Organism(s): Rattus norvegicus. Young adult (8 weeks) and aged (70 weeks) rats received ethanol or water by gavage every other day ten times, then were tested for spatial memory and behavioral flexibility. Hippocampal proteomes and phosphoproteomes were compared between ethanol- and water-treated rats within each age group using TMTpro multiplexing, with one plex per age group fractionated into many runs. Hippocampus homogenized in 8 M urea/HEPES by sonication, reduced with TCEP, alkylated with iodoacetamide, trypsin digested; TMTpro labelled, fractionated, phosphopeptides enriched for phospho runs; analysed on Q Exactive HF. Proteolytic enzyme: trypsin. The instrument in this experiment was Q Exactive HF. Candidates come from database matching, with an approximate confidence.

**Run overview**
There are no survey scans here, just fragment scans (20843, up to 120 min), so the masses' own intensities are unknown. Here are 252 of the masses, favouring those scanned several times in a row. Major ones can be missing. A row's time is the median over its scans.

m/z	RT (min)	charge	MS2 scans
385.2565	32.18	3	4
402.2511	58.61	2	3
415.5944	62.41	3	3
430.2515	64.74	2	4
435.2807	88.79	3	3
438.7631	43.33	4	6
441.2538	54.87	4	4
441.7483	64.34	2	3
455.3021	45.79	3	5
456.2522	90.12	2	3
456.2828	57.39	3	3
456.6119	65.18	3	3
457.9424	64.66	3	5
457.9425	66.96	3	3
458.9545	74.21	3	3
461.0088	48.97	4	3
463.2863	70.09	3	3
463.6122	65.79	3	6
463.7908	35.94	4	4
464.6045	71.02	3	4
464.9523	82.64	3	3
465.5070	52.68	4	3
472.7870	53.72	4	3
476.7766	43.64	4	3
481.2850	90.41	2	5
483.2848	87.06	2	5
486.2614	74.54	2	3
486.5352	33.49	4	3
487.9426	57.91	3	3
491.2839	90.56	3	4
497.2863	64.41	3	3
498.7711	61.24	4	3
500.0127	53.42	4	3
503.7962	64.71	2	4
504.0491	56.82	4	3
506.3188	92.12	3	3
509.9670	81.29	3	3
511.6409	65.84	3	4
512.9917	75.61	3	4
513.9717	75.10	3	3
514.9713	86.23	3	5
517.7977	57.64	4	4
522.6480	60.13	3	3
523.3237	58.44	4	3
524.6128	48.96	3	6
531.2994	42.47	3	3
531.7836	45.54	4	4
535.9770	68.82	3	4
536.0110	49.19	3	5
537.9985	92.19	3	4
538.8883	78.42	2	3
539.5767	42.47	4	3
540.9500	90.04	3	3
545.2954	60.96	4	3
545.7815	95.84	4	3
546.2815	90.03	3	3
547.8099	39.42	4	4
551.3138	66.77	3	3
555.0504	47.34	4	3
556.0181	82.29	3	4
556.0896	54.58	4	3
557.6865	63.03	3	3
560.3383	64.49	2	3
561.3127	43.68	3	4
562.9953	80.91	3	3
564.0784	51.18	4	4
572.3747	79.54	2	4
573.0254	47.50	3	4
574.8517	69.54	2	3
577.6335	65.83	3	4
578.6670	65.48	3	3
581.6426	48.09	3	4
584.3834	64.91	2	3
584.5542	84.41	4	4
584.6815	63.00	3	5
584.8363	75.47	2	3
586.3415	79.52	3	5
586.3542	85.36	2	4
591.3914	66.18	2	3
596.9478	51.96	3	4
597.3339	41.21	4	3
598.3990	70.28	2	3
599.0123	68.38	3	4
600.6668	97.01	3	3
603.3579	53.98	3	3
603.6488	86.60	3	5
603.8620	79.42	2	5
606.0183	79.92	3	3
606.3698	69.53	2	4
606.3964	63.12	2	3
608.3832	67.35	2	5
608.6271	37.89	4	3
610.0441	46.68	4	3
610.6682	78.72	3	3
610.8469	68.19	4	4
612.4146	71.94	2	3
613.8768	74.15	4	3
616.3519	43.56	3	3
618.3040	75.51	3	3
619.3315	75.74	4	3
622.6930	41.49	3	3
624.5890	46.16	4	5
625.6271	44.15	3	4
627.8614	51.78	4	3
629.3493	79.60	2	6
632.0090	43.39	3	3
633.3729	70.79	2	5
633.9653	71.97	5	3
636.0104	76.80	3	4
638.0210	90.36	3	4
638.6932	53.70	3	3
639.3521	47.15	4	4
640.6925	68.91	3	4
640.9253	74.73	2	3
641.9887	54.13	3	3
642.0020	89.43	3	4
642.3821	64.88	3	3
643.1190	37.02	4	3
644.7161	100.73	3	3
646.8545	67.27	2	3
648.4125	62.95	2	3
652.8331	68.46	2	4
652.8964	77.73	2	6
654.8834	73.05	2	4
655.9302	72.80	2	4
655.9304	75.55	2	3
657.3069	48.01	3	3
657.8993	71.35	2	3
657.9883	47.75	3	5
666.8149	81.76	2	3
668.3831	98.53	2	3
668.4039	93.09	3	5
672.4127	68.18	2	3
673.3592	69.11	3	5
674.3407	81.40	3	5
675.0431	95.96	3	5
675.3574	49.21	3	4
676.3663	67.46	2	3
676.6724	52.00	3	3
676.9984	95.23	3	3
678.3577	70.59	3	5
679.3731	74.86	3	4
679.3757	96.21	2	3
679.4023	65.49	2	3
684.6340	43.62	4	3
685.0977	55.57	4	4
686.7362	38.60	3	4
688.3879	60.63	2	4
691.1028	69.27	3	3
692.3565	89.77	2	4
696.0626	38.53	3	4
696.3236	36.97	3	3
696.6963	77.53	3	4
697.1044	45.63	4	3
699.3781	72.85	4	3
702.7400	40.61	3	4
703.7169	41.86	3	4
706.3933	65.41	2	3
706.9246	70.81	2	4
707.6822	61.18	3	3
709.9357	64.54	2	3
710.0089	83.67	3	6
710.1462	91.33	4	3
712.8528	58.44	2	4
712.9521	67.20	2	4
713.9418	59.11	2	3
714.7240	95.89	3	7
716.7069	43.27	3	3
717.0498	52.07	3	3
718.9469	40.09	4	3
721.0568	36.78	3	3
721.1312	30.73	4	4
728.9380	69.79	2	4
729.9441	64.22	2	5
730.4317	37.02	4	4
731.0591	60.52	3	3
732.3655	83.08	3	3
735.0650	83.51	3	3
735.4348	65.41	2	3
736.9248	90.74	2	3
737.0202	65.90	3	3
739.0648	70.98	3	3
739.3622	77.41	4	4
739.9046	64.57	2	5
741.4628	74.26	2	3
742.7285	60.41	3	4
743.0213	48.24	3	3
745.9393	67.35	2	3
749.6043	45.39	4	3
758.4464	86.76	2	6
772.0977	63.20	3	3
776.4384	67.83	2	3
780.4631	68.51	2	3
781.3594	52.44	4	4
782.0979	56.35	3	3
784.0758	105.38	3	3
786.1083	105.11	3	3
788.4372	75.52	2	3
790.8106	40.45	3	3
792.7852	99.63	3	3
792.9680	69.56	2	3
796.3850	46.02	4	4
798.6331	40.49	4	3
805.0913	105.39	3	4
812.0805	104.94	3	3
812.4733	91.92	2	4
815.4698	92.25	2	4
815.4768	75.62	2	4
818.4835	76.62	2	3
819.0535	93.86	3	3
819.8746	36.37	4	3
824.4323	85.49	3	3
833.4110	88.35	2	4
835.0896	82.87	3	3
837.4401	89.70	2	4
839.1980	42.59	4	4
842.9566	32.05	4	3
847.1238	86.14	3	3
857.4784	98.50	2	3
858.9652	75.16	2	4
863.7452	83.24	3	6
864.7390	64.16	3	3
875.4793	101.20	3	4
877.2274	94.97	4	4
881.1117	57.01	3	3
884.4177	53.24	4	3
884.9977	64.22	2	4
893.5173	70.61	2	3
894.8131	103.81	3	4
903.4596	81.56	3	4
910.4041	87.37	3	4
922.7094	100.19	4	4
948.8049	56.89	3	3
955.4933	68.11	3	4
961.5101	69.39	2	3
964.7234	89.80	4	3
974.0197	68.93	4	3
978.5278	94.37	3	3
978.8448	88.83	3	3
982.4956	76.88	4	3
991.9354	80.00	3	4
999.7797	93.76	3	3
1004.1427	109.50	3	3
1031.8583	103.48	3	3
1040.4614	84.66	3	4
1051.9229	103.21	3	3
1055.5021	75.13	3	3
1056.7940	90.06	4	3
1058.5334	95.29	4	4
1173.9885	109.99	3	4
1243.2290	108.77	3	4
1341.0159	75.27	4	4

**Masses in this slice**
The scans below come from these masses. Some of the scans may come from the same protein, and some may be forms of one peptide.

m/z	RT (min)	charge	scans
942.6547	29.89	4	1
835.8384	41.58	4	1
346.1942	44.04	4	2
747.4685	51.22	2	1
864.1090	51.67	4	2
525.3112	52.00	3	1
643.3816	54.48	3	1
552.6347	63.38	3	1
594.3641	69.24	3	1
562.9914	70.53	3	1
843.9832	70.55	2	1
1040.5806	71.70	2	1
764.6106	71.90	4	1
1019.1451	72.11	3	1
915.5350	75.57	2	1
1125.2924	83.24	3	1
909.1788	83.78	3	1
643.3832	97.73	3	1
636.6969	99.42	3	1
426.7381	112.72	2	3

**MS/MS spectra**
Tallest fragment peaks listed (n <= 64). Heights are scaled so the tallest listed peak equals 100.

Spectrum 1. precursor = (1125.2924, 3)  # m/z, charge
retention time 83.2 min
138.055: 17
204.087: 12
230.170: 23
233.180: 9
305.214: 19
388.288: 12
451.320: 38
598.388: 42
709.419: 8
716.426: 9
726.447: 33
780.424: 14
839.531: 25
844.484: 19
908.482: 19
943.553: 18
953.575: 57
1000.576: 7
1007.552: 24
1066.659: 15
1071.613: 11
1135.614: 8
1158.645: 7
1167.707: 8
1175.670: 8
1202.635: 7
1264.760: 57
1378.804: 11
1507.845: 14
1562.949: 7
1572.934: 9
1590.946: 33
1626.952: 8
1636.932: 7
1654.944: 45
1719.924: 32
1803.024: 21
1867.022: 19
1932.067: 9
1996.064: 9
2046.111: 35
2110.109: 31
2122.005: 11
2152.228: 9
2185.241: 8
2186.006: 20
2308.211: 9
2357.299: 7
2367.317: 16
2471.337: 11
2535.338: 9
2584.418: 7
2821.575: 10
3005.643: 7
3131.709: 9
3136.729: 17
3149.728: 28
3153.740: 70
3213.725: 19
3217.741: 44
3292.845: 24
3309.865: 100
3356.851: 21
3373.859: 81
Hits:
1. [TMTpro]-GTM[Oxidation]GLQVGASK[TMTpro]PDENPTINLQFK[TMTpro] [very high, 99%]
Source protein: AP-3 complex subunit mu-2 (Ap3m2, P53678)
Explained peaks: 305.21 = cleaved tag; 451.32 = y1; 598.39 = y2; 709.42 = y3-NH3; 716.43 = b5-CH4SO; 726.45 = y3; 780.42 = b5; 839.53 = y4; 844.48 = b6-CH4SO; 908.48 = b6; 943.55 = b7-CH4SO; 953.58 = y5; 1000.58 = b8-CH4SO; 1007.55 = b7; 1066.66 = y6; 1071.61 = b9-CH4SO; 1135.61 = b9; 1158.65 = b10-CH4SO; 1167.71 = y7; 1202.64 = b18-NH3²⁺; 1264.76 = y8; 1378.80 = y9; 1507.85 = y10; 1590.95 = b11-CH4SO; 1626.95 = a11; 1636.93 = b11-H2O; 1654.94 = b11; 1719.92 = y12; 1803.02 = b13-CH4SO; 1867.02 = b13; 1932.07 = b14-CH4SO; 1996.06 = b14; 2046.11 = b15-CH4SO; 2110.11 = b15; 2152.23 = y13; 2308.21 = b17; 2357.30 = b18-CH4SO; 2367.32 = y16; 2471.34 = b19-CH4SO; 2535.34 = b19; 2584.42 = b20-CH4SO; 3373.86 = prec

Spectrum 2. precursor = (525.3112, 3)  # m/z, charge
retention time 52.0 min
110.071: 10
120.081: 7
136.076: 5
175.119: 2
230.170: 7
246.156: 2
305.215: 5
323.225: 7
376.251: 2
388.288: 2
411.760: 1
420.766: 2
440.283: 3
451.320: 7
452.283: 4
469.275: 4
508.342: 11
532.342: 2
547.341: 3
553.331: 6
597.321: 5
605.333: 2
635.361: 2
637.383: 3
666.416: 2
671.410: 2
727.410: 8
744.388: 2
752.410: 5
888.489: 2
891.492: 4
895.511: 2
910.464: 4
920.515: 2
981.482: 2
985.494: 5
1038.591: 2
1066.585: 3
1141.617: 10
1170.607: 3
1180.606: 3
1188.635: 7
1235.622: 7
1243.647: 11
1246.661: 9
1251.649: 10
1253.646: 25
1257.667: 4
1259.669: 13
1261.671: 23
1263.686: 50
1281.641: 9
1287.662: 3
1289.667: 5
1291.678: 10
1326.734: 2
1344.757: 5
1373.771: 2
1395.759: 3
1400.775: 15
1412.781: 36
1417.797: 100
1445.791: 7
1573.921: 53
Hits:
1. [TMTpro]-FTLRDEGK[TMTpro] [high, 90%]
Source protein: G1 to S phase transition 1 (Gspt1, M0RC00)
Explained peaks: 120.08 = Imm-F; 305.22 = cleaved tag; 411.76 = b4²⁺; 451.32 = y1; 452.28 = b1; 469.28 = b5²⁺; 508.34 = y2; 553.33 = b2; 637.38 = y3; 666.42 = b3; 752.41 = y4; 891.49 = y5-NH3; 920.52 = b5-NH3; 1038.59 = a6; 1066.59 = b6; 1573.92 = prec

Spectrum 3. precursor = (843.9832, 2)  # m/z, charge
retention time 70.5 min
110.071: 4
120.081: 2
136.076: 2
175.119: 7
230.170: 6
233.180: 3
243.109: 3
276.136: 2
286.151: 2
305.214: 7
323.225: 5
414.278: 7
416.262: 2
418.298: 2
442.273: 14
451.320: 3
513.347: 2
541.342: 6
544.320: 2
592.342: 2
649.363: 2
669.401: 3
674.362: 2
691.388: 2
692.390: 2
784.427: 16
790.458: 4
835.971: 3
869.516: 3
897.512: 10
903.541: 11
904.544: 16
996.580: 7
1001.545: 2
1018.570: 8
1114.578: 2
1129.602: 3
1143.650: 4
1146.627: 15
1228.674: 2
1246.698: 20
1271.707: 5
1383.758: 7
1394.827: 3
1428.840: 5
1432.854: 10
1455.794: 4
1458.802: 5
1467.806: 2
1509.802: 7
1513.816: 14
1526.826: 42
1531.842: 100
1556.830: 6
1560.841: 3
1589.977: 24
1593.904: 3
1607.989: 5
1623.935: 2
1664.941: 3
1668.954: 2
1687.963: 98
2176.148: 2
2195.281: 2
Hits:
1. [TMTpro]-HVQDIVFQLQR [very high, 99%]
Source protein: PRKCA-binding protein (Pick1, Q9EP80)
Explained peaks: 110.07 = Imm-H; 120.08 = Imm-F; 175.12 = y1; 286.15 = y2-NH3; 305.21 = cleaved tag; 414.28 = a1; 416.26 = y3; 442.27 = b1; 513.35 = a2; 541.34 = b2; 544.32 = y4; 669.40 = b3; 674.36 = y5-NH3; 691.39 = y5; 784.43 = b4; 790.46 = y6; 869.52 = a5; 897.51 = b5; 903.54 = y7; 996.58 = b6; 1001.55 = y8-NH3; 1018.57 = y8; 1129.60 = y9-NH3; 1143.65 = b7; 1146.63 = y9; 1228.67 = y10-NH3; 1271.71 = b8

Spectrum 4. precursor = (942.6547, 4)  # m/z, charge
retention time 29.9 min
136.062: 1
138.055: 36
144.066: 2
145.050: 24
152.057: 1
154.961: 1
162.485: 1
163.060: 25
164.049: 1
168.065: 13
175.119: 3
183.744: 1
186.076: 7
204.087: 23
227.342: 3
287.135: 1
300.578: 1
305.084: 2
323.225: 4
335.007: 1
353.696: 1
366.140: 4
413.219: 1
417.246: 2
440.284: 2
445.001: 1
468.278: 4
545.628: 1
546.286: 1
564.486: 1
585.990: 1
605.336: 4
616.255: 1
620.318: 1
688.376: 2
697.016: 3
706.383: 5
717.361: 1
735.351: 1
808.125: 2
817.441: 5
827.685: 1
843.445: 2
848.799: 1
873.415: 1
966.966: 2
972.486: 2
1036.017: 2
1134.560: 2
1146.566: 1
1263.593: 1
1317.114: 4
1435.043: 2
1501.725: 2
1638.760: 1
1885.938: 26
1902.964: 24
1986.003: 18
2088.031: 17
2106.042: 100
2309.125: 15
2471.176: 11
Hits:
1. [TMTpro]-YHTHEN[Glycan:HexNAc2Hex9]GTLEIER [high, 90%]
Source protein: Neural cell adhesion molecule L1-like protein (Chl1, M0RC17)
Explained peaks: 138.06 = HexNAc fragment oxonium; 144.07 = HexNAc fragment oxonium; 168.07 = HexNAc-2H2O oxonium; 175.12 = y1; 186.08 = HexNAc-H2O oxonium; 204.09 = HexNAc oxonium; 287.14 = y2-NH3; 353.70 = b3²⁺; 366.14 = HexHexNAc oxonium; 413.22 = b4-H2O²⁺; 417.25 = y3; 440.28 = a1; 468.28 = b1; 546.29 = y4; 605.34 = b2; 688.38 = b3-H2O; 706.38 = b3; 735.35 = b10-NH3²⁺; 817.44 = y7; 843.45 = b4; 972.49 = b5; 1317.11 = Y4²⁺; 1902.96 = Y0; 2106.04 = Y1; 2309.13 = Y2; 2471.18 = Y3

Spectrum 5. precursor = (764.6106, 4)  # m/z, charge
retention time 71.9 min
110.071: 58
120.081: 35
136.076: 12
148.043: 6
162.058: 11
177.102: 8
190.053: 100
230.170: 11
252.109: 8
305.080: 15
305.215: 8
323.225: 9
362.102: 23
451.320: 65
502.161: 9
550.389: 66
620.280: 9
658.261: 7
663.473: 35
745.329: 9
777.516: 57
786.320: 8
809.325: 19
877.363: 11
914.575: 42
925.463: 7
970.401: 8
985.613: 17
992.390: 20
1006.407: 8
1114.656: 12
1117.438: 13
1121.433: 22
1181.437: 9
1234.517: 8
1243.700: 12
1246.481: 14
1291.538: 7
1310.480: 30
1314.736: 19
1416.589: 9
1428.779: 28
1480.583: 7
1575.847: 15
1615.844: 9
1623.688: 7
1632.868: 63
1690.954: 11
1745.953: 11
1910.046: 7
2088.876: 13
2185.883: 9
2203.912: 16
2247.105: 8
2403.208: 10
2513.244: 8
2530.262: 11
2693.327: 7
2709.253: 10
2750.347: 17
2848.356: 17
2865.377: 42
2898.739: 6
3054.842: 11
Hits:
1. [Acetyl]-M[Oxidation]DGYQRPC[Carbamidomethyl]DEIGFNAEEAHNIVK[TMTpro] [very high, 99%]
Source protein: Dynein light chain Tctex-type 3 (Dynlt3, Q5XI90)
Explained peaks: 110.07 = Imm-H; 120.08 = Imm-F; 136.08 = Imm-Y; 162.06 = a1; 190.05 = b1; 252.11 = int HN; 305.08 = b2; 305.22 = cleaved tag; 362.10 = b3; 451.32 = y1; 502.16 = int PC[Carbamidomethyl]DE; 550.39 = y2; 663.47 = y3; 745.33 = b6-CH4SO; 777.52 = y4; 809.33 = b6; 914.58 = y5; 985.61 = y6; 1114.66 = y7; 1117.44 = b9-CH4SO; 1181.44 = b9; 1243.70 = y8; 1246.48 = b10-CH4SO; 1310.48 = b10; 1314.74 = y9; 1416.59 = b12-CH4SO; 1428.78 = y10; 1480.58 = b12; 1575.85 = y11; 1615.84 = y12-NH3; 1632.87 = y12; 1745.95 = y13; 2247.11 = y17; 2403.21 = y18; 2513.24 = y19-H2O; 2848.36 = y22-H2O

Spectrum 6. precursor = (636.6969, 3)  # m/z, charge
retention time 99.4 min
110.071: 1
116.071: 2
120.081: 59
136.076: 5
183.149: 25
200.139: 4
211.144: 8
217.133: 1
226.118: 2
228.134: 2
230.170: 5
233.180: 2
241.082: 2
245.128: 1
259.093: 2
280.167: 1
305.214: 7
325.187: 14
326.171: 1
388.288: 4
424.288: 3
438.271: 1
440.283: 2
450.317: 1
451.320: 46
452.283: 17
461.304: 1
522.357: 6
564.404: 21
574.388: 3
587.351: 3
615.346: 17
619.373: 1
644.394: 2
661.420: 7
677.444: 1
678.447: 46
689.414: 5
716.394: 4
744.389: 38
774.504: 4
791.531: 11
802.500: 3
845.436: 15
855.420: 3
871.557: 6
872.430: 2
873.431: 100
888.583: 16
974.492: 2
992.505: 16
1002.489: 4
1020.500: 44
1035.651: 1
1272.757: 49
Hits:
1. [TMTpro]-FYEEFPINLK[TMTpro] [very high, 99%]
Source protein: N-acetylgalactosamine-6-sulfatase (Galns, Q32KJ6)
Explained peaks: 120.08 = Imm-F; 136.08 = Imm-Y; 183.15 = int PI-CO; 200.14 = int IN-CO; 211.14 = int PI; 217.13 = int FP-CO; 228.13 = int IN; 241.08 = int EE-H2O; 245.13 = int FP; 259.09 = int EE; 305.21 = cleaved tag; 325.19 = int PIN; 424.29 = a1; 438.27 = int PINL; 451.32 = y1; 452.28 = b1; 564.40 = y2; 587.35 = a2; 615.35 = b2; 661.42 = y3-NH3; 678.45 = y3; 716.39 = a3; 744.39 = b3; 774.50 = y4-NH3; 791.53 = y4; 845.44 = a4; 855.42 = b4-H2O; 871.56 = y5-NH3; 873.43 = b4; 888.58 = y5; 992.51 = a5; 1002.49 = b5-H2O; 1020.50 = b5; 1035.65 = y6

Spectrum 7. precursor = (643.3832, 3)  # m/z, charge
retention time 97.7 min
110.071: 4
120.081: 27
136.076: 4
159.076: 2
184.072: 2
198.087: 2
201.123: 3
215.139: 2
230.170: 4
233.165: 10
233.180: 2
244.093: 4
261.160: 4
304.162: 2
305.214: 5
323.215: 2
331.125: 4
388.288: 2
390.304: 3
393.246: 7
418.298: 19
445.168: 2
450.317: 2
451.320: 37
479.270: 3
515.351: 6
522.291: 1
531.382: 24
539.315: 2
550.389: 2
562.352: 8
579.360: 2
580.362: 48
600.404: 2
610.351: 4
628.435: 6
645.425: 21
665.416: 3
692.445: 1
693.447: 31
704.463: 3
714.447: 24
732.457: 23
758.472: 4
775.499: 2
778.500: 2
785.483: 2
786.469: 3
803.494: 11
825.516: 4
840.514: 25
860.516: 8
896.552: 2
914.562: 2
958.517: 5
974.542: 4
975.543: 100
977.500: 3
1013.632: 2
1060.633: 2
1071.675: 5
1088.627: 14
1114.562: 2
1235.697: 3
Hits:
1. [TMTpro]-LINSAGDIFLEK[TMTpro] [very high, 99%]
Source protein: AP-3 complex subunit mu-2 (Ap3m2, P53678)
Explained peaks: 120.08 = Imm-F; 159.08 = int SA; 233.17 = int IF-CO; 244.09 = int AGD; 261.16 = int IF; 305.21 = cleaved tag; 331.13 = int SAGD; 390.30 = a1; 418.30 = b1; 451.32 = y1; 531.38 = b2; 562.35 = y2-H2O; 580.36 = y2; 645.43 = b3; 693.45 = y3; 704.46 = a4; 714.45 = b4-H2O; 732.46 = b4; 775.50 = a5; 785.48 = b5-H2O; 786.47 = b5-NH3; 803.49 = b5; 840.51 = y4; 860.52 = b6; 958.52 = b7-NH3; 975.54 = b7; 1060.63 = a8; 1088.63 = b8; 1235.70 = b9

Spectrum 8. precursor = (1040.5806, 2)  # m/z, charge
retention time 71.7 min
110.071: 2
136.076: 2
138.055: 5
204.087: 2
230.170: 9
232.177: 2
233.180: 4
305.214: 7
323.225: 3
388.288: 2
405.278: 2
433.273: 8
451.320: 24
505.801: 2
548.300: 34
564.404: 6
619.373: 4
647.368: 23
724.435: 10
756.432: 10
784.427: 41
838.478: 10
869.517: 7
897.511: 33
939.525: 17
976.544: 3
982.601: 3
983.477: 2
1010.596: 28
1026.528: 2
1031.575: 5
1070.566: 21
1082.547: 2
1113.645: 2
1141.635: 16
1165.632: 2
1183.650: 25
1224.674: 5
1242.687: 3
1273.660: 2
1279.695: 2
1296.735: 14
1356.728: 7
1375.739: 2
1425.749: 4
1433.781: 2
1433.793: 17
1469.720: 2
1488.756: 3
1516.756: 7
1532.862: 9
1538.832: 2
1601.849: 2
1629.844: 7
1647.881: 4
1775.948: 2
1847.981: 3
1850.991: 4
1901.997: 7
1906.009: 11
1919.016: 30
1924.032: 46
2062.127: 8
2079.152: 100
Hits:
1. [TMTpro]-QDVHLLMTNC[Carbamidomethyl]IK[TMTpro] [very high, 99%]
Source protein: AP-1 complex subunit gamma (Ap1g1, A0A8I5Y697)
Explained peaks: 110.07 = Imm-H; 305.21 = cleaved tag; 405.28 = a1; 433.27 = b1; 451.32 = y1; 505.80 = b6²⁺; 548.30 = b2; 564.40 = y2; 619.37 = a3; 647.37 = b3; 724.44 = y3; 756.43 = a4; 784.43 = b4; 838.48 = y4; 869.52 = a5; 897.51 = b5; 939.53 = y5; 982.60 = a6; 1010.60 = b6; 1031.58 = prec-H2O²⁺; 1070.57 = y6; 1113.65 = a7; 1141.64 = b7; 1165.63 = y7-H2O; 1183.65 = y7; 1224.67 = b8-H2O; 1242.69 = b8; 1296.74 = y8; 1356.73 = b9; 1433.79 = y9; 1488.76 = a10; 1516.76 = b10; 1532.86 = y10; 1601.85 = a11; 1629.84 = b11; 1647.88 = y11

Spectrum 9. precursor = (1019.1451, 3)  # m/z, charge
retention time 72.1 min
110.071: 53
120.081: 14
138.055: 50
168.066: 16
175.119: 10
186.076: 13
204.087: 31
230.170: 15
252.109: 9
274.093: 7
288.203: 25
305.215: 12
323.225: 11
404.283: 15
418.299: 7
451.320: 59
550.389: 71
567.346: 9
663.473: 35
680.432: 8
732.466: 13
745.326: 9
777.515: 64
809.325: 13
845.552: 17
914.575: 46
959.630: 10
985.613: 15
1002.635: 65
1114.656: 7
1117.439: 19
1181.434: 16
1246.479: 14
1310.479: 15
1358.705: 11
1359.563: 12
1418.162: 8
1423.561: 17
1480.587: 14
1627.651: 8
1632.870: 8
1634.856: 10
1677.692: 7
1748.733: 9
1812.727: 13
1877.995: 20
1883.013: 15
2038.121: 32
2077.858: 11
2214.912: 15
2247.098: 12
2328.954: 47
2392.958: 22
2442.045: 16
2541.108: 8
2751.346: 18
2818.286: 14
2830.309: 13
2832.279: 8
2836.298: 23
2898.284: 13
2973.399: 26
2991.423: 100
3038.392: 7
The same neutral mass as scan 5, in a different charge state and at about the same time. Shared peaks include scan 5's y2, y3, y4, y5, y6, y7, y12 and y17.
Hits:
1. [Acetyl]-M[Oxidation]DGYQRPC[Carbamidomethyl]DEIGFNAEEAHNIVK[TMTpro] [very high, 99%]
Source protein: Dynein light chain Tctex-type 3 (Dynlt3, Q5XI90)
Explained peaks: 110.07 = Imm-H; 120.08 = Imm-F; 305.22 = cleaved tag; 451.32 = y1; 550.39 = y2; 663.47 = y3; 745.33 = b6-CH4SO; 777.52 = y4; 809.33 = b6; 914.58 = y5; 985.61 = y6; 1114.66 = y7; 1117.44 = b9-CH4SO; 1181.43 = b9; 1246.48 = b10-CH4SO; 1310.48 = b10; 1359.56 = b11-CH4SO; 1423.56 = b11; 1480.59 = b12; 1627.65 = b13; 1632.87 = y12; 1677.69 = b14-CH4SO; 1748.73 = b15-CH4SO; 1812.73 = b15; 2077.86 = b18-CH4SO; 2214.91 = b19-CH4SO; 2247.10 = y17; 2328.95 = b20-CH4SO; 2392.96 = b20; 2442.05 = b21-CH4SO; 2541.11 = b22-CH4SO; 2751.35 = y21

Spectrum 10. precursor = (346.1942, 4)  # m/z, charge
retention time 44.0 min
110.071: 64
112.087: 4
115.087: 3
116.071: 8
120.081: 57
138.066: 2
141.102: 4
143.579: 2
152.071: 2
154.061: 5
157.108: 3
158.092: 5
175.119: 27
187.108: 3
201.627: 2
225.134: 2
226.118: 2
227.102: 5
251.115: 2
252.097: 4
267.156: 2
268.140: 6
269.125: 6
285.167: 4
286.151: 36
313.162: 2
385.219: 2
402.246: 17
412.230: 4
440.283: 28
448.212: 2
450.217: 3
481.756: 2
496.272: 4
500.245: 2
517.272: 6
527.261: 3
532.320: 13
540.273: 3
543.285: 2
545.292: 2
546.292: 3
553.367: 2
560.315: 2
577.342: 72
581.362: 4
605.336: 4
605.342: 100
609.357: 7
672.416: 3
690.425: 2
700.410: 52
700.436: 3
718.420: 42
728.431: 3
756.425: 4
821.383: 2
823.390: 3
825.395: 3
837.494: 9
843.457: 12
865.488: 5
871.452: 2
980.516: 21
Hits:
1. [TMTpro]-HYLFDVQR [very high, 98%]
Source protein: ATP synthase peripheral stalk subunit b, mitochondrial (Atp5pb, P19511)
Explained peaks: 110.07 = Imm-H; 112.09 = Imm-R-NH3; 120.08 = Imm-F; 143.58 = y2-NH3²⁺; 157.11 = y1-H2O; 158.09 = y1-NH3; 175.12 = y1; 201.63 = y3²⁺; 285.17 = y2-H2O; 286.15 = y2-NH3; 385.22 = y3-NH3; 402.25 = y3; 481.76 = b5-H2O²⁺; 500.25 = y4-NH3; 517.27 = y4; 577.34 = a2; 605.34 = b2; 690.43 = a3; 700.41 = b3-H2O; 718.42 = b3; 837.49 = a4; 865.49 = b4; 980.52 = b5

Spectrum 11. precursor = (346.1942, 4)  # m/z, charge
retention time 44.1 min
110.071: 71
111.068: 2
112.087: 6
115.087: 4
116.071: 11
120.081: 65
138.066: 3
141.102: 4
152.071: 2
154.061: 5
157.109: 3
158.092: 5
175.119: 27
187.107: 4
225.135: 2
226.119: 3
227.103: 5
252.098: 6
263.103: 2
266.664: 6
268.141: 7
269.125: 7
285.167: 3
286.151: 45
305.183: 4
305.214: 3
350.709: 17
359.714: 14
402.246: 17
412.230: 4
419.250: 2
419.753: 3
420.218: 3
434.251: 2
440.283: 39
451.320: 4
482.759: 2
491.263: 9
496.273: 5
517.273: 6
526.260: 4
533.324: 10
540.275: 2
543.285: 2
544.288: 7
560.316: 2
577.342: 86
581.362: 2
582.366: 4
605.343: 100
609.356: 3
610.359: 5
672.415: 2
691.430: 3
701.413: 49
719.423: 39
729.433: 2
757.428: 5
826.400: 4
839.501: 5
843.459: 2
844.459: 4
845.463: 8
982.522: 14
Same precursor as scan 10 and at about the same time. The peaks in common include that scan's b2, y1, y3 and y4.
Hits:
1. [TMTpro]-HYLFDVQR [high, 95%]
Source protein: ATP synthase peripheral stalk subunit b, mitochondrial (Atp5pb, P19511)
Explained peaks: 110.07 = Imm-H; 112.09 = Imm-R-NH3; 120.08 = Imm-F; 157.11 = y1-H2O; 158.09 = y1-NH3; 175.12 = y1; 263.10 = int FD; 285.17 = y2-H2O; 286.15 = y2-NH3; 305.21 = cleaved tag; 350.71 = b3-H2O²⁺; 359.71 = b3²⁺; 402.25 = y3; 517.27 = y4; 577.34 = a2; 605.34 = b2

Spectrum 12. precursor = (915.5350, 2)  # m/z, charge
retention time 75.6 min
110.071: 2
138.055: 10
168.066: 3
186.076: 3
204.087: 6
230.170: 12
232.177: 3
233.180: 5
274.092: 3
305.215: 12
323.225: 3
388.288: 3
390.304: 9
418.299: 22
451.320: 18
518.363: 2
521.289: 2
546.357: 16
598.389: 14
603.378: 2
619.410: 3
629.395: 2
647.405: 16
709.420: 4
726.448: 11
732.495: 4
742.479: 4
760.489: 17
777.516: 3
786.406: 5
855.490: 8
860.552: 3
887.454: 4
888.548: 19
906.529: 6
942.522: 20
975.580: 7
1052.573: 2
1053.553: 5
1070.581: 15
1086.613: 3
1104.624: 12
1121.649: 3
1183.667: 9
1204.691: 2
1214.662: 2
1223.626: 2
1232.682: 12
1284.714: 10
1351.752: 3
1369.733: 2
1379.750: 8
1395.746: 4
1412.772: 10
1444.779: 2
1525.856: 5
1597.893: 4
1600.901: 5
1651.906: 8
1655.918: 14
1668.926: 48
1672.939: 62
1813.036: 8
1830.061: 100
Hits:
1. [TMTpro]-LQTLQSEQFK[TMTpro] [very high, 99%]
Source protein: Leucine-rich repeat transmembrane neuronal protein 4 (Lrrtm4, B4F7C5)
Explained peaks: 305.22 = cleaved tag; 390.30 = a1; 418.30 = b1; 451.32 = y1; 518.36 = a2; 546.36 = b2; 598.39 = y2; 619.41 = a3; 629.40 = b3-H2O; 647.41 = b3; 709.42 = y3-NH3; 726.45 = y3; 732.50 = a4; 742.48 = b4-H2O; 760.49 = b4; 855.49 = y4; 860.55 = a5; 888.55 = b5; 906.53 = prec-H2O²⁺; 942.52 = y5; 975.58 = b6; 1052.57 = y6-H2O; 1053.55 = y6-NH3; 1070.58 = y6; 1086.61 = b7-H2O; 1104.62 = b7; 1183.67 = y7; 1204.69 = a8; 1214.66 = b8-H2O; 1232.68 = b8; 1284.71 = y8; 1351.75 = a9; 1379.75 = b9; 1395.75 = y9-NH3; 1412.77 = y9; 1830.06 = prec

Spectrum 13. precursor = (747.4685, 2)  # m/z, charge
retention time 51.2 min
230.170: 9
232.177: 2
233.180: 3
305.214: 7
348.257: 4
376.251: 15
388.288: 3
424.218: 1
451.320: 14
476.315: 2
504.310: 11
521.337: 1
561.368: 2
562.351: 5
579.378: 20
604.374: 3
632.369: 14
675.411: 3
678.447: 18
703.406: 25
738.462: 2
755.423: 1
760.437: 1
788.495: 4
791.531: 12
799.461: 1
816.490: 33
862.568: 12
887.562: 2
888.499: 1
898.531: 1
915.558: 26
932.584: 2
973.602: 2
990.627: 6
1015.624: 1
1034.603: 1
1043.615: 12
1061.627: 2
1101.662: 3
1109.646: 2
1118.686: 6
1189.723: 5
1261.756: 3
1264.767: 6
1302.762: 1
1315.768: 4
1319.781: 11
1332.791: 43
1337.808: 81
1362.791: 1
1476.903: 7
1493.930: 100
Hits:
1. [TMTpro]-AQQALVQK[TMTpro] [very high, 99%]
Source protein: ATP synthase peripheral stalk subunit b, mitochondrial (Atp5pb, P19511)
Explained peaks: 305.21 = cleaved tag; 348.26 = a1; 376.25 = b1; 451.32 = y1; 476.32 = a2; 504.31 = b2; 561.37 = y2-H2O; 562.35 = y2-NH3; 579.38 = y2; 604.37 = a3; 632.37 = b3; 675.41 = a4; 678.45 = y3; 703.41 = b4; 738.46 = prec-H2O²⁺; 788.50 = a5; 791.53 = y4; 799.46 = b5-NH3; 816.49 = b5; 862.57 = y5; 887.56 = a6; 898.53 = b6-NH3; 915.56 = b6; 973.60 = y6-NH3; 990.63 = y6; 1015.62 = a7; 1043.62 = b7; 1101.66 = y7-NH3; 1118.69 = y7; 1493.93 = prec

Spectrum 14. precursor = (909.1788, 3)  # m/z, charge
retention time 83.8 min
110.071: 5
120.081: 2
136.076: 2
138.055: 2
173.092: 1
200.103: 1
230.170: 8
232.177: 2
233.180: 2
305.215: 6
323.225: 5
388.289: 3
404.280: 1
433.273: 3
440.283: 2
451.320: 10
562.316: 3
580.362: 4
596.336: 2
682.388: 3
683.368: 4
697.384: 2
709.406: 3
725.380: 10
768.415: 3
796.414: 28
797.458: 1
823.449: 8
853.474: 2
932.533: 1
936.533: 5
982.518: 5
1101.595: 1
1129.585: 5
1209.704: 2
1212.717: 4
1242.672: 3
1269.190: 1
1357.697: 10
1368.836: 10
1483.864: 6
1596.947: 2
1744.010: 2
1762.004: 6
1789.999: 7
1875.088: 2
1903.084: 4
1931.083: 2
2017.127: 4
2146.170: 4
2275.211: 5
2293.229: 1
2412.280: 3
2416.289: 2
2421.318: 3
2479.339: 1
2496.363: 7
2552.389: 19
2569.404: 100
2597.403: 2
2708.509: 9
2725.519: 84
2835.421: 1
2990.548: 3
Hits:
1. [TMTpro]-YGASIGEFIDK[TMTpro]LNEEK[TMTpro] [very high, 99%]
Source protein: ATP synthase peripheral stalk subunit b, mitochondrial (Atp5pb, P19511)
Explained peaks: 120.08 = Imm-F; 136.08 = Imm-Y; 305.22 = cleaved tag; 440.28 = a1; 451.32 = y1; 580.36 = y2; 596.34 = b3; 683.37 = b4; 709.41 = y3; 823.45 = y4; 853.47 = b6; 936.53 = y5; 982.52 = b7; 1101.60 = a8; 1129.59 = b8; 1242.67 = b9; 1357.70 = b10; 1368.84 = y6; 1483.86 = y7; 1596.95 = y8; 1744.01 = y9; 1762.00 = a11; 1790.00 = b11; 1875.09 = a12; 1903.08 = b12; 2017.13 = b13; 2146.17 = b14; 2275.21 = b15; 2725.52 = prec

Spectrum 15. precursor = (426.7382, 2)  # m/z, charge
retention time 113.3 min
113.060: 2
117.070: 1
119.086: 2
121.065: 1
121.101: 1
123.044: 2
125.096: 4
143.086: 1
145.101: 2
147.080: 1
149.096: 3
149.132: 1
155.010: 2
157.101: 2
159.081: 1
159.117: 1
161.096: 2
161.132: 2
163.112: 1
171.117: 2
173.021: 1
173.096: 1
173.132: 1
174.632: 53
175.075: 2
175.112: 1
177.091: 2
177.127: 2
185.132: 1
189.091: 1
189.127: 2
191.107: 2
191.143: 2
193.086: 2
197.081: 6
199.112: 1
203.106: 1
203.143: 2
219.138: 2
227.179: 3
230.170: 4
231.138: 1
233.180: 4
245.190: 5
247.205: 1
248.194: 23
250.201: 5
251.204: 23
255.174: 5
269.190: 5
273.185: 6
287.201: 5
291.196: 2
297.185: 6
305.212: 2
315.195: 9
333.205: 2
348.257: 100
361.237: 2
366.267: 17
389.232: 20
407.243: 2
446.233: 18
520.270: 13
Hits: not identified

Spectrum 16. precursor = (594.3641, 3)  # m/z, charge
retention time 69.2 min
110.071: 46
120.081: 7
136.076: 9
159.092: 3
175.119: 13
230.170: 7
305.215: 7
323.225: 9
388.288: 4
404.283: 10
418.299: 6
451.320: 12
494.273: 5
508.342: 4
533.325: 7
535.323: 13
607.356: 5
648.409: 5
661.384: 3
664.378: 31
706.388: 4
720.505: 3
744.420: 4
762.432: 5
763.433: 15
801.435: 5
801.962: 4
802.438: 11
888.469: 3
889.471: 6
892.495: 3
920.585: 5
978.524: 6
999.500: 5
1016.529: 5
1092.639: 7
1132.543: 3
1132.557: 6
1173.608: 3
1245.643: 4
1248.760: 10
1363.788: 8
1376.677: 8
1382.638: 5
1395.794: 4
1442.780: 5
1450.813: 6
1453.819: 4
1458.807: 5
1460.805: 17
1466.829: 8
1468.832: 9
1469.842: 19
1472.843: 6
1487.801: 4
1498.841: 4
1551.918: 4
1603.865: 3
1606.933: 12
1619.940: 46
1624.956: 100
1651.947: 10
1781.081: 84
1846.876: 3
Hits:
1. [TMTpro]-LDQTVAELK[TMTpro]R [high, 90%]
Source protein: Tubulin-specific chaperone cofactor E-like protein (Tbcel, Q5PQJ7)
Explained peaks: 175.12 = y1; 305.22 = cleaved tag; 418.30 = b1; 533.33 = b2; 661.38 = b3; 720.51 = y3; 744.42 = b4-H2O; 762.43 = b4; 920.59 = y5; 1248.76 = y8; 1363.79 = y9; 1781.08 = prec
Likely also present: [TMTpro]-VMLDQSHGLATFR (3+), giving 494.27 = y4; 535.32 = b2; 607.36 = y5; 648.41 = b3; 664.38 = y6; 763.43 = b4; 801.44 = y7; 888.47 = y8; 978.52 = b6; 1016.53 = y9

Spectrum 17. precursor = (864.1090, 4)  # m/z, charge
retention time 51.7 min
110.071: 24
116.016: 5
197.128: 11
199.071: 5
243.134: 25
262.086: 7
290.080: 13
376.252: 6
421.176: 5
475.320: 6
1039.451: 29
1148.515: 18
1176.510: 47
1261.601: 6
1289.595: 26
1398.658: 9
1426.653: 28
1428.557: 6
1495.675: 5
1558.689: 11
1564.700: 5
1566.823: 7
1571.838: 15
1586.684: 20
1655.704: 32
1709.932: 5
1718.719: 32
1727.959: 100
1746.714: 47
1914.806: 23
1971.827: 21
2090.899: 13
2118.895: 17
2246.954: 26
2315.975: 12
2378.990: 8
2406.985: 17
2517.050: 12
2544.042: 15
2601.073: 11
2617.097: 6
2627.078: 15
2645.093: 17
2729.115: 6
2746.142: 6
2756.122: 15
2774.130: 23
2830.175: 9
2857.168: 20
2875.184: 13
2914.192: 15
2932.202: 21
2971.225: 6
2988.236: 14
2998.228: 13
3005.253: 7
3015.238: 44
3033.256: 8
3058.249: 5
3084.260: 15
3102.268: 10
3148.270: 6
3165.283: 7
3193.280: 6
Hits:
1. [TMTpro]-AVC[Carbamidomethyl]C[Carbamidomethyl]EDHIHC[Carbamidomethyl]C[Carbamidomethyl]PAGFQC[Carbamidomethyl]HTETGTC[Carbamidomethyl]EL [very high, 99%]
Source protein: Progranulin (Grn, P23785)
Explained peaks: 110.07 = Imm-H; 243.13 = y2-H2O; 262.09 = int TC[Carbamidomethyl]; 290.08 = int C[Carbamidomethyl]E; 376.25 = b1; 421.18 = y3; 475.32 = b2; 1039.45 = b6; 1148.52 = a7; 1176.51 = b7; 1261.60 = a8; 1289.60 = b8; 1398.66 = a9; 1426.65 = b9; 1558.69 = a10; 1586.68 = b10; 1718.72 = a11; 1746.71 = b11; 1914.81 = b13; 1971.83 = b14; 2090.90 = a15; 2118.90 = b15; 2246.95 = b16; 2378.99 = a17; 2406.99 = b17; 2544.04 = b18; 2617.10 = a19; 2627.08 = b19-H2O; 2645.09 = b19; 2746.14 = a20; 2756.12 = b20-H2O; 2774.13 = b20; 2857.17 = b21-H2O; 2875.18 = b21; 2914.19 = b22-H2O; 2932.20 = b22; 3005.25 = a23; 3015.24 = b23-H2O; 3033.26 = b23; 3165.28 = a24; 3193.28 = b24

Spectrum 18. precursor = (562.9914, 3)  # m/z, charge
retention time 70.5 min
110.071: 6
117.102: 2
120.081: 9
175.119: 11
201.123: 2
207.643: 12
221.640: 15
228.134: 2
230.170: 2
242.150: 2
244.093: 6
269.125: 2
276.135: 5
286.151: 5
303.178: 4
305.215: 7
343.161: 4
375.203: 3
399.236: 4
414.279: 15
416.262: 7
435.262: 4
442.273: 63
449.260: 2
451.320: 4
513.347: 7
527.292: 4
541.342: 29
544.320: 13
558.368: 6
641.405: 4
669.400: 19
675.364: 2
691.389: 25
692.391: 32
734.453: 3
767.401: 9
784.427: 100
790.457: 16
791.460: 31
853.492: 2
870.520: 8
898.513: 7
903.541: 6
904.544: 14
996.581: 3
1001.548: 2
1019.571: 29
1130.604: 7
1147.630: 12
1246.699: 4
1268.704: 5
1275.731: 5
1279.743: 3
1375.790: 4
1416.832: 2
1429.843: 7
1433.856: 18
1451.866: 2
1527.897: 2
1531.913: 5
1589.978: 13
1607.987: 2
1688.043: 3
Same neutral mass as scan 3, in a different charge state and at about the same time. Recurring here: that scan's b4, b6, y1, y3, y4, y5, y6 and y7.
Hits:
1. [TMTpro]-HVQDIVFQLQR [very high, 99%]
Source protein: PRKCA-binding protein (Pick1, Q9EP80)
Explained peaks: 110.07 = Imm-H; 120.08 = Imm-F; 175.12 = y1; 221.64 = b1²⁺; 228.13 = int VQ; 242.15 = int QL; 244.09 = int QD; 276.14 = int FQ; 286.15 = y2-NH3; 303.18 = y2; 305.22 = cleaved tag; 343.16 = int VQD; 375.20 = int VFQ; 399.24 = y3-NH3; 414.28 = a1; 416.26 = y3; 442.27 = b1; 449.26 = b5²⁺; 513.35 = a2; 527.29 = y4-NH3; 541.34 = b2; 544.32 = y4; 641.41 = a3; 669.40 = b3; 691.39 = y5; 767.40 = b4-NH3; 784.43 = b4; 790.46 = y6; 903.54 = y7; 996.58 = b6; 1001.55 = y8-NH3

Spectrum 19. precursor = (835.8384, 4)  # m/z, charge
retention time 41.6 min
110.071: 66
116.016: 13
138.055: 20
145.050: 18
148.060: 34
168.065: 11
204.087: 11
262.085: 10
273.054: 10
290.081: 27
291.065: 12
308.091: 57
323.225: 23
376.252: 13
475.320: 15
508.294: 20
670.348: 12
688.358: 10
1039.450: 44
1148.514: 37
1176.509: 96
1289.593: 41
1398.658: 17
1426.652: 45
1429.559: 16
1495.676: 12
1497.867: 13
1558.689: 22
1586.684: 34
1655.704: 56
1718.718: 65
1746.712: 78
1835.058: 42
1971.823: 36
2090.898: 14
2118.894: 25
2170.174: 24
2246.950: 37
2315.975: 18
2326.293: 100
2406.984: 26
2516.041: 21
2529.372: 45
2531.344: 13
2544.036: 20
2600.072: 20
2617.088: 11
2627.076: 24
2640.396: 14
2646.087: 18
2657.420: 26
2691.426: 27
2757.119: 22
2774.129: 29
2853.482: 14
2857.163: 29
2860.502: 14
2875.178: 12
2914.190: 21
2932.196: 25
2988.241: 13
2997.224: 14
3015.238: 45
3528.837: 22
Relative to scan 17, the neutral mass is about 113.08 Da lighter. Shared peaks include scan 17's b14, b15, b16, b17, b18, b20, b21 and b22. Shifted by that mass: that scan's y3 to 308.09 (y2 here).
Hits:
1. [TMTpro]-AVC[Carbamidomethyl]C[Carbamidomethyl]EDHIHC[Carbamidomethyl]C[Carbamidomethyl]PAGFQC[Carbamidomethyl]HTETGTC[Carbamidomethyl]E [very high, 99%]
Source protein: Progranulin (Grn, P23785)
Explained peaks: 110.07 = Imm-H; 148.06 = y1; 262.09 = int TC[Carbamidomethyl]; 290.08 = y2-H2O; 308.09 = y2; 376.25 = b1; 475.32 = b2; 1039.45 = b6; 1148.51 = a7; 1176.51 = b7; 1289.59 = b8; 1398.66 = a9; 1426.65 = b9; 1558.69 = a10; 1586.68 = b10; 1718.72 = a11; 1746.71 = b11; 1971.82 = b14; 2090.90 = a15; 2118.89 = b15; 2246.95 = b16; 2406.98 = b17; 2516.04 = a18; 2544.04 = b18; 2627.08 = b19-H2O; 2757.12 = b20-NH3; 2774.13 = b20; 2857.16 = b21-H2O; 2875.18 = b21; 2914.19 = b22-H2O; 2932.20 = b22; 3015.24 = b23-H2O

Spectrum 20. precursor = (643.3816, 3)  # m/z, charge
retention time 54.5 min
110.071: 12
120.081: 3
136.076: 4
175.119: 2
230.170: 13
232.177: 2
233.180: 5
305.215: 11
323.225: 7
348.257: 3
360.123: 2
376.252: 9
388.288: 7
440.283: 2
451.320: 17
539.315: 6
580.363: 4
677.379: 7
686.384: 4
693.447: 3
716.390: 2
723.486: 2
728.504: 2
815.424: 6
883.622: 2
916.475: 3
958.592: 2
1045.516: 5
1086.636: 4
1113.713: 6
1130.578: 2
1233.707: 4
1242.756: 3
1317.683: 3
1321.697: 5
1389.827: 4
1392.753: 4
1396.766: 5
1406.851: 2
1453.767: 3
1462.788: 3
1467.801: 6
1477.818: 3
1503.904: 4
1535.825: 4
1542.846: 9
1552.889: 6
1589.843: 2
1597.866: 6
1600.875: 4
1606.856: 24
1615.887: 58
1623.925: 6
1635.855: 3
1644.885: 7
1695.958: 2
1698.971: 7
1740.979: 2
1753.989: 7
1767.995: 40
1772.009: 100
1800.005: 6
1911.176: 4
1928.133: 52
Hits:
1. [TMTpro]-AYFETEK[TMTpro]K[TMTpro] [very high, 99%]
Source protein: G1 to S phase transition 1 (Gspt1, M0RC00)
Explained peaks: 120.08 = Imm-F; 136.08 = Imm-Y; 305.22 = cleaved tag; 348.26 = a1; 376.25 = b1; 451.32 = y1; 539.32 = b2; 686.38 = b3; 815.42 = b4; 883.62 = y2; 916.48 = b5; 1045.52 = b6; 1113.71 = y4; 1242.76 = y5; 1389.83 = y6; 1477.82 = b7; 1552.89 = y7; 1928.13 = prec

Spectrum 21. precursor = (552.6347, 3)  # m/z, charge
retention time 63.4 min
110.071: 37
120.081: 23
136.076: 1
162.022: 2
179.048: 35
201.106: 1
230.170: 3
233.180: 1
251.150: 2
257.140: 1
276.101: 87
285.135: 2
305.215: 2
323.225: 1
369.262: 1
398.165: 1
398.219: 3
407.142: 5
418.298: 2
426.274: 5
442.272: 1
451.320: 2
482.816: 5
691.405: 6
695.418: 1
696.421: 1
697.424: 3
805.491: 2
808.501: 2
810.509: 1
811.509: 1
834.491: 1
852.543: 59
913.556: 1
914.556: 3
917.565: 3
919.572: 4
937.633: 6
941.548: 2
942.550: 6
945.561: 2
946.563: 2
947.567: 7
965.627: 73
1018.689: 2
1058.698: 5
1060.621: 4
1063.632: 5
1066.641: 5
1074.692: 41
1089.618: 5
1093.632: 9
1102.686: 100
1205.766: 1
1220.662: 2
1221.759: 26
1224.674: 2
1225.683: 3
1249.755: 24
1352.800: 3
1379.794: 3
Hits:
1. [TMTpro]-K[TMTpro]DIHFMPC[Carbamidomethyl] [very high, 99%]
Source protein: G1 to S phase transition 1 (Gspt1, M0RC00)
Explained peaks: 110.07 = Imm-H; 120.08 = Imm-F; 179.05 = y1; 251.15 = int IH; 257.14 = int HF-CO; 276.10 = y2; 285.14 = int HF; 305.22 = cleaved tag; 369.26 = b1²⁺; 398.22 = int IHF; 407.14 = y3; 852.54 = b2; 937.63 = a3; 965.63 = b3; 1074.69 = a4; 1102.69 = b4; 1221.76 = a5; 1249.76 = b5

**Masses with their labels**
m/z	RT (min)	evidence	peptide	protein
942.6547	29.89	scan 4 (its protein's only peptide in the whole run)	[TMTpro]-YHTHEN[Glycan:HexNAc2Hex9]GTLEIER	Chl1 (rests on one peptide)
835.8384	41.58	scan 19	[TMTpro]-AVC[Carbamidomethyl]C[Carbamidomethyl]EDHIHC[Carbamidomethyl]C[Carbamidomethyl]PAGFQC[Carbamidomethyl]HTETGTC[Carbamidomethyl]E	Grn
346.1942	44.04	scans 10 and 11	[TMTpro]-HYLFDVQR	Atp5pb
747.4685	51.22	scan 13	[TMTpro]-AQQALVQK[TMTpro]	Atp5pb
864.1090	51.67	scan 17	[TMTpro]-AVC[Carbamidomethyl]C[Carbamidomethyl]EDHIHC[Carbamidomethyl]C[Carbamidomethyl]PAGFQC[Carbamidomethyl]HTETGTC[Carbamidomethyl]EL	Grn
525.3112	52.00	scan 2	[TMTpro]-FTLRDEGK[TMTpro]	Gspt1
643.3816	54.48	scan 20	[TMTpro]-AYFETEK[TMTpro]K[TMTpro]	Gspt1
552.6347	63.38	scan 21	[TMTpro]-K[TMTpro]DIHFMPC[Carbamidomethyl]	Gspt1
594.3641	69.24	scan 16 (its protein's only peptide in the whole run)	[TMTpro]-LDQTVAELK[TMTpro]R	Tbcel (rests on one peptide)
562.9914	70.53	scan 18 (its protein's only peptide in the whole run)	[TMTpro]-HVQDIVFQLQR	Pick1 (rests on one peptide)
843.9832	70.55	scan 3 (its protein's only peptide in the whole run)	[TMTpro]-HVQDIVFQLQR	Pick1 (rests on one peptide)
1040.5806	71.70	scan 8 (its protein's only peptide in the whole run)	[TMTpro]-QDVHLLMTNC[Carbamidomethyl]IK[TMTpro]	Ap1g1 (rests on one peptide)
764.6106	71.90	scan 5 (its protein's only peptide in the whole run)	[Acetyl]-M[Oxidation]DGYQRPC[Carbamidomethyl]DEIGFNAEEAHNIVK[TMTpro]	Dynlt3 (rests on one peptide)
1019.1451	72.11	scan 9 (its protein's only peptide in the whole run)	[Acetyl]-M[Oxidation]DGYQRPC[Carbamidomethyl]DEIGFNAEEAHNIVK[TMTpro]	Dynlt3 (rests on one peptide)
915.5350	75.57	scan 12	[TMTpro]-LQTLQSEQFK[TMTpro]	Lrrtm4
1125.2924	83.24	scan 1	[TMTpro]-GTM[Oxidation]GLQVGASK[TMTpro]PDENPTINLQFK[TMTpro]	Ap3m2
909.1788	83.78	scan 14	[TMTpro]-YGASIGEFIDK[TMTpro]LNEEK[TMTpro]	Atp5pb
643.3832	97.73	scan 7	[TMTpro]-LINSAGDIFLEK[TMTpro]	Ap3m2
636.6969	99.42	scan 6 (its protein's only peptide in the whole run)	[TMTpro]-FYEEFPINLK[TMTpro]	Galns (rests on one peptide)
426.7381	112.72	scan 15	not assigned	-

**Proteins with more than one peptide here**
- Scans 1 and 7: 2 peptides of AP-3 complex subunit mu-2 (Ap3m2, P53678). These scans cover residues 7-18 and 356-378 of its 418 residues.
- Scans 2, 20 and 21: 3 peptides of G1 to S phase transition 1 (Gspt1, M0RC00). These scans cover residues 282-289, 391-398 and 614-621 of its 636 residues.
- Scans 10, 11, 13 and 14: 3 peptides of ATP synthase peripheral stalk subunit b, mitochondrial (Atp5pb, P19511). These scans cover residues 116-131, 155-162 and 164-171 of its 256 residues.
- Scans 17 and 19: 2 peptides of Progranulin (Grn, P23785). These scans cover residues 309-334 of its 588 residues.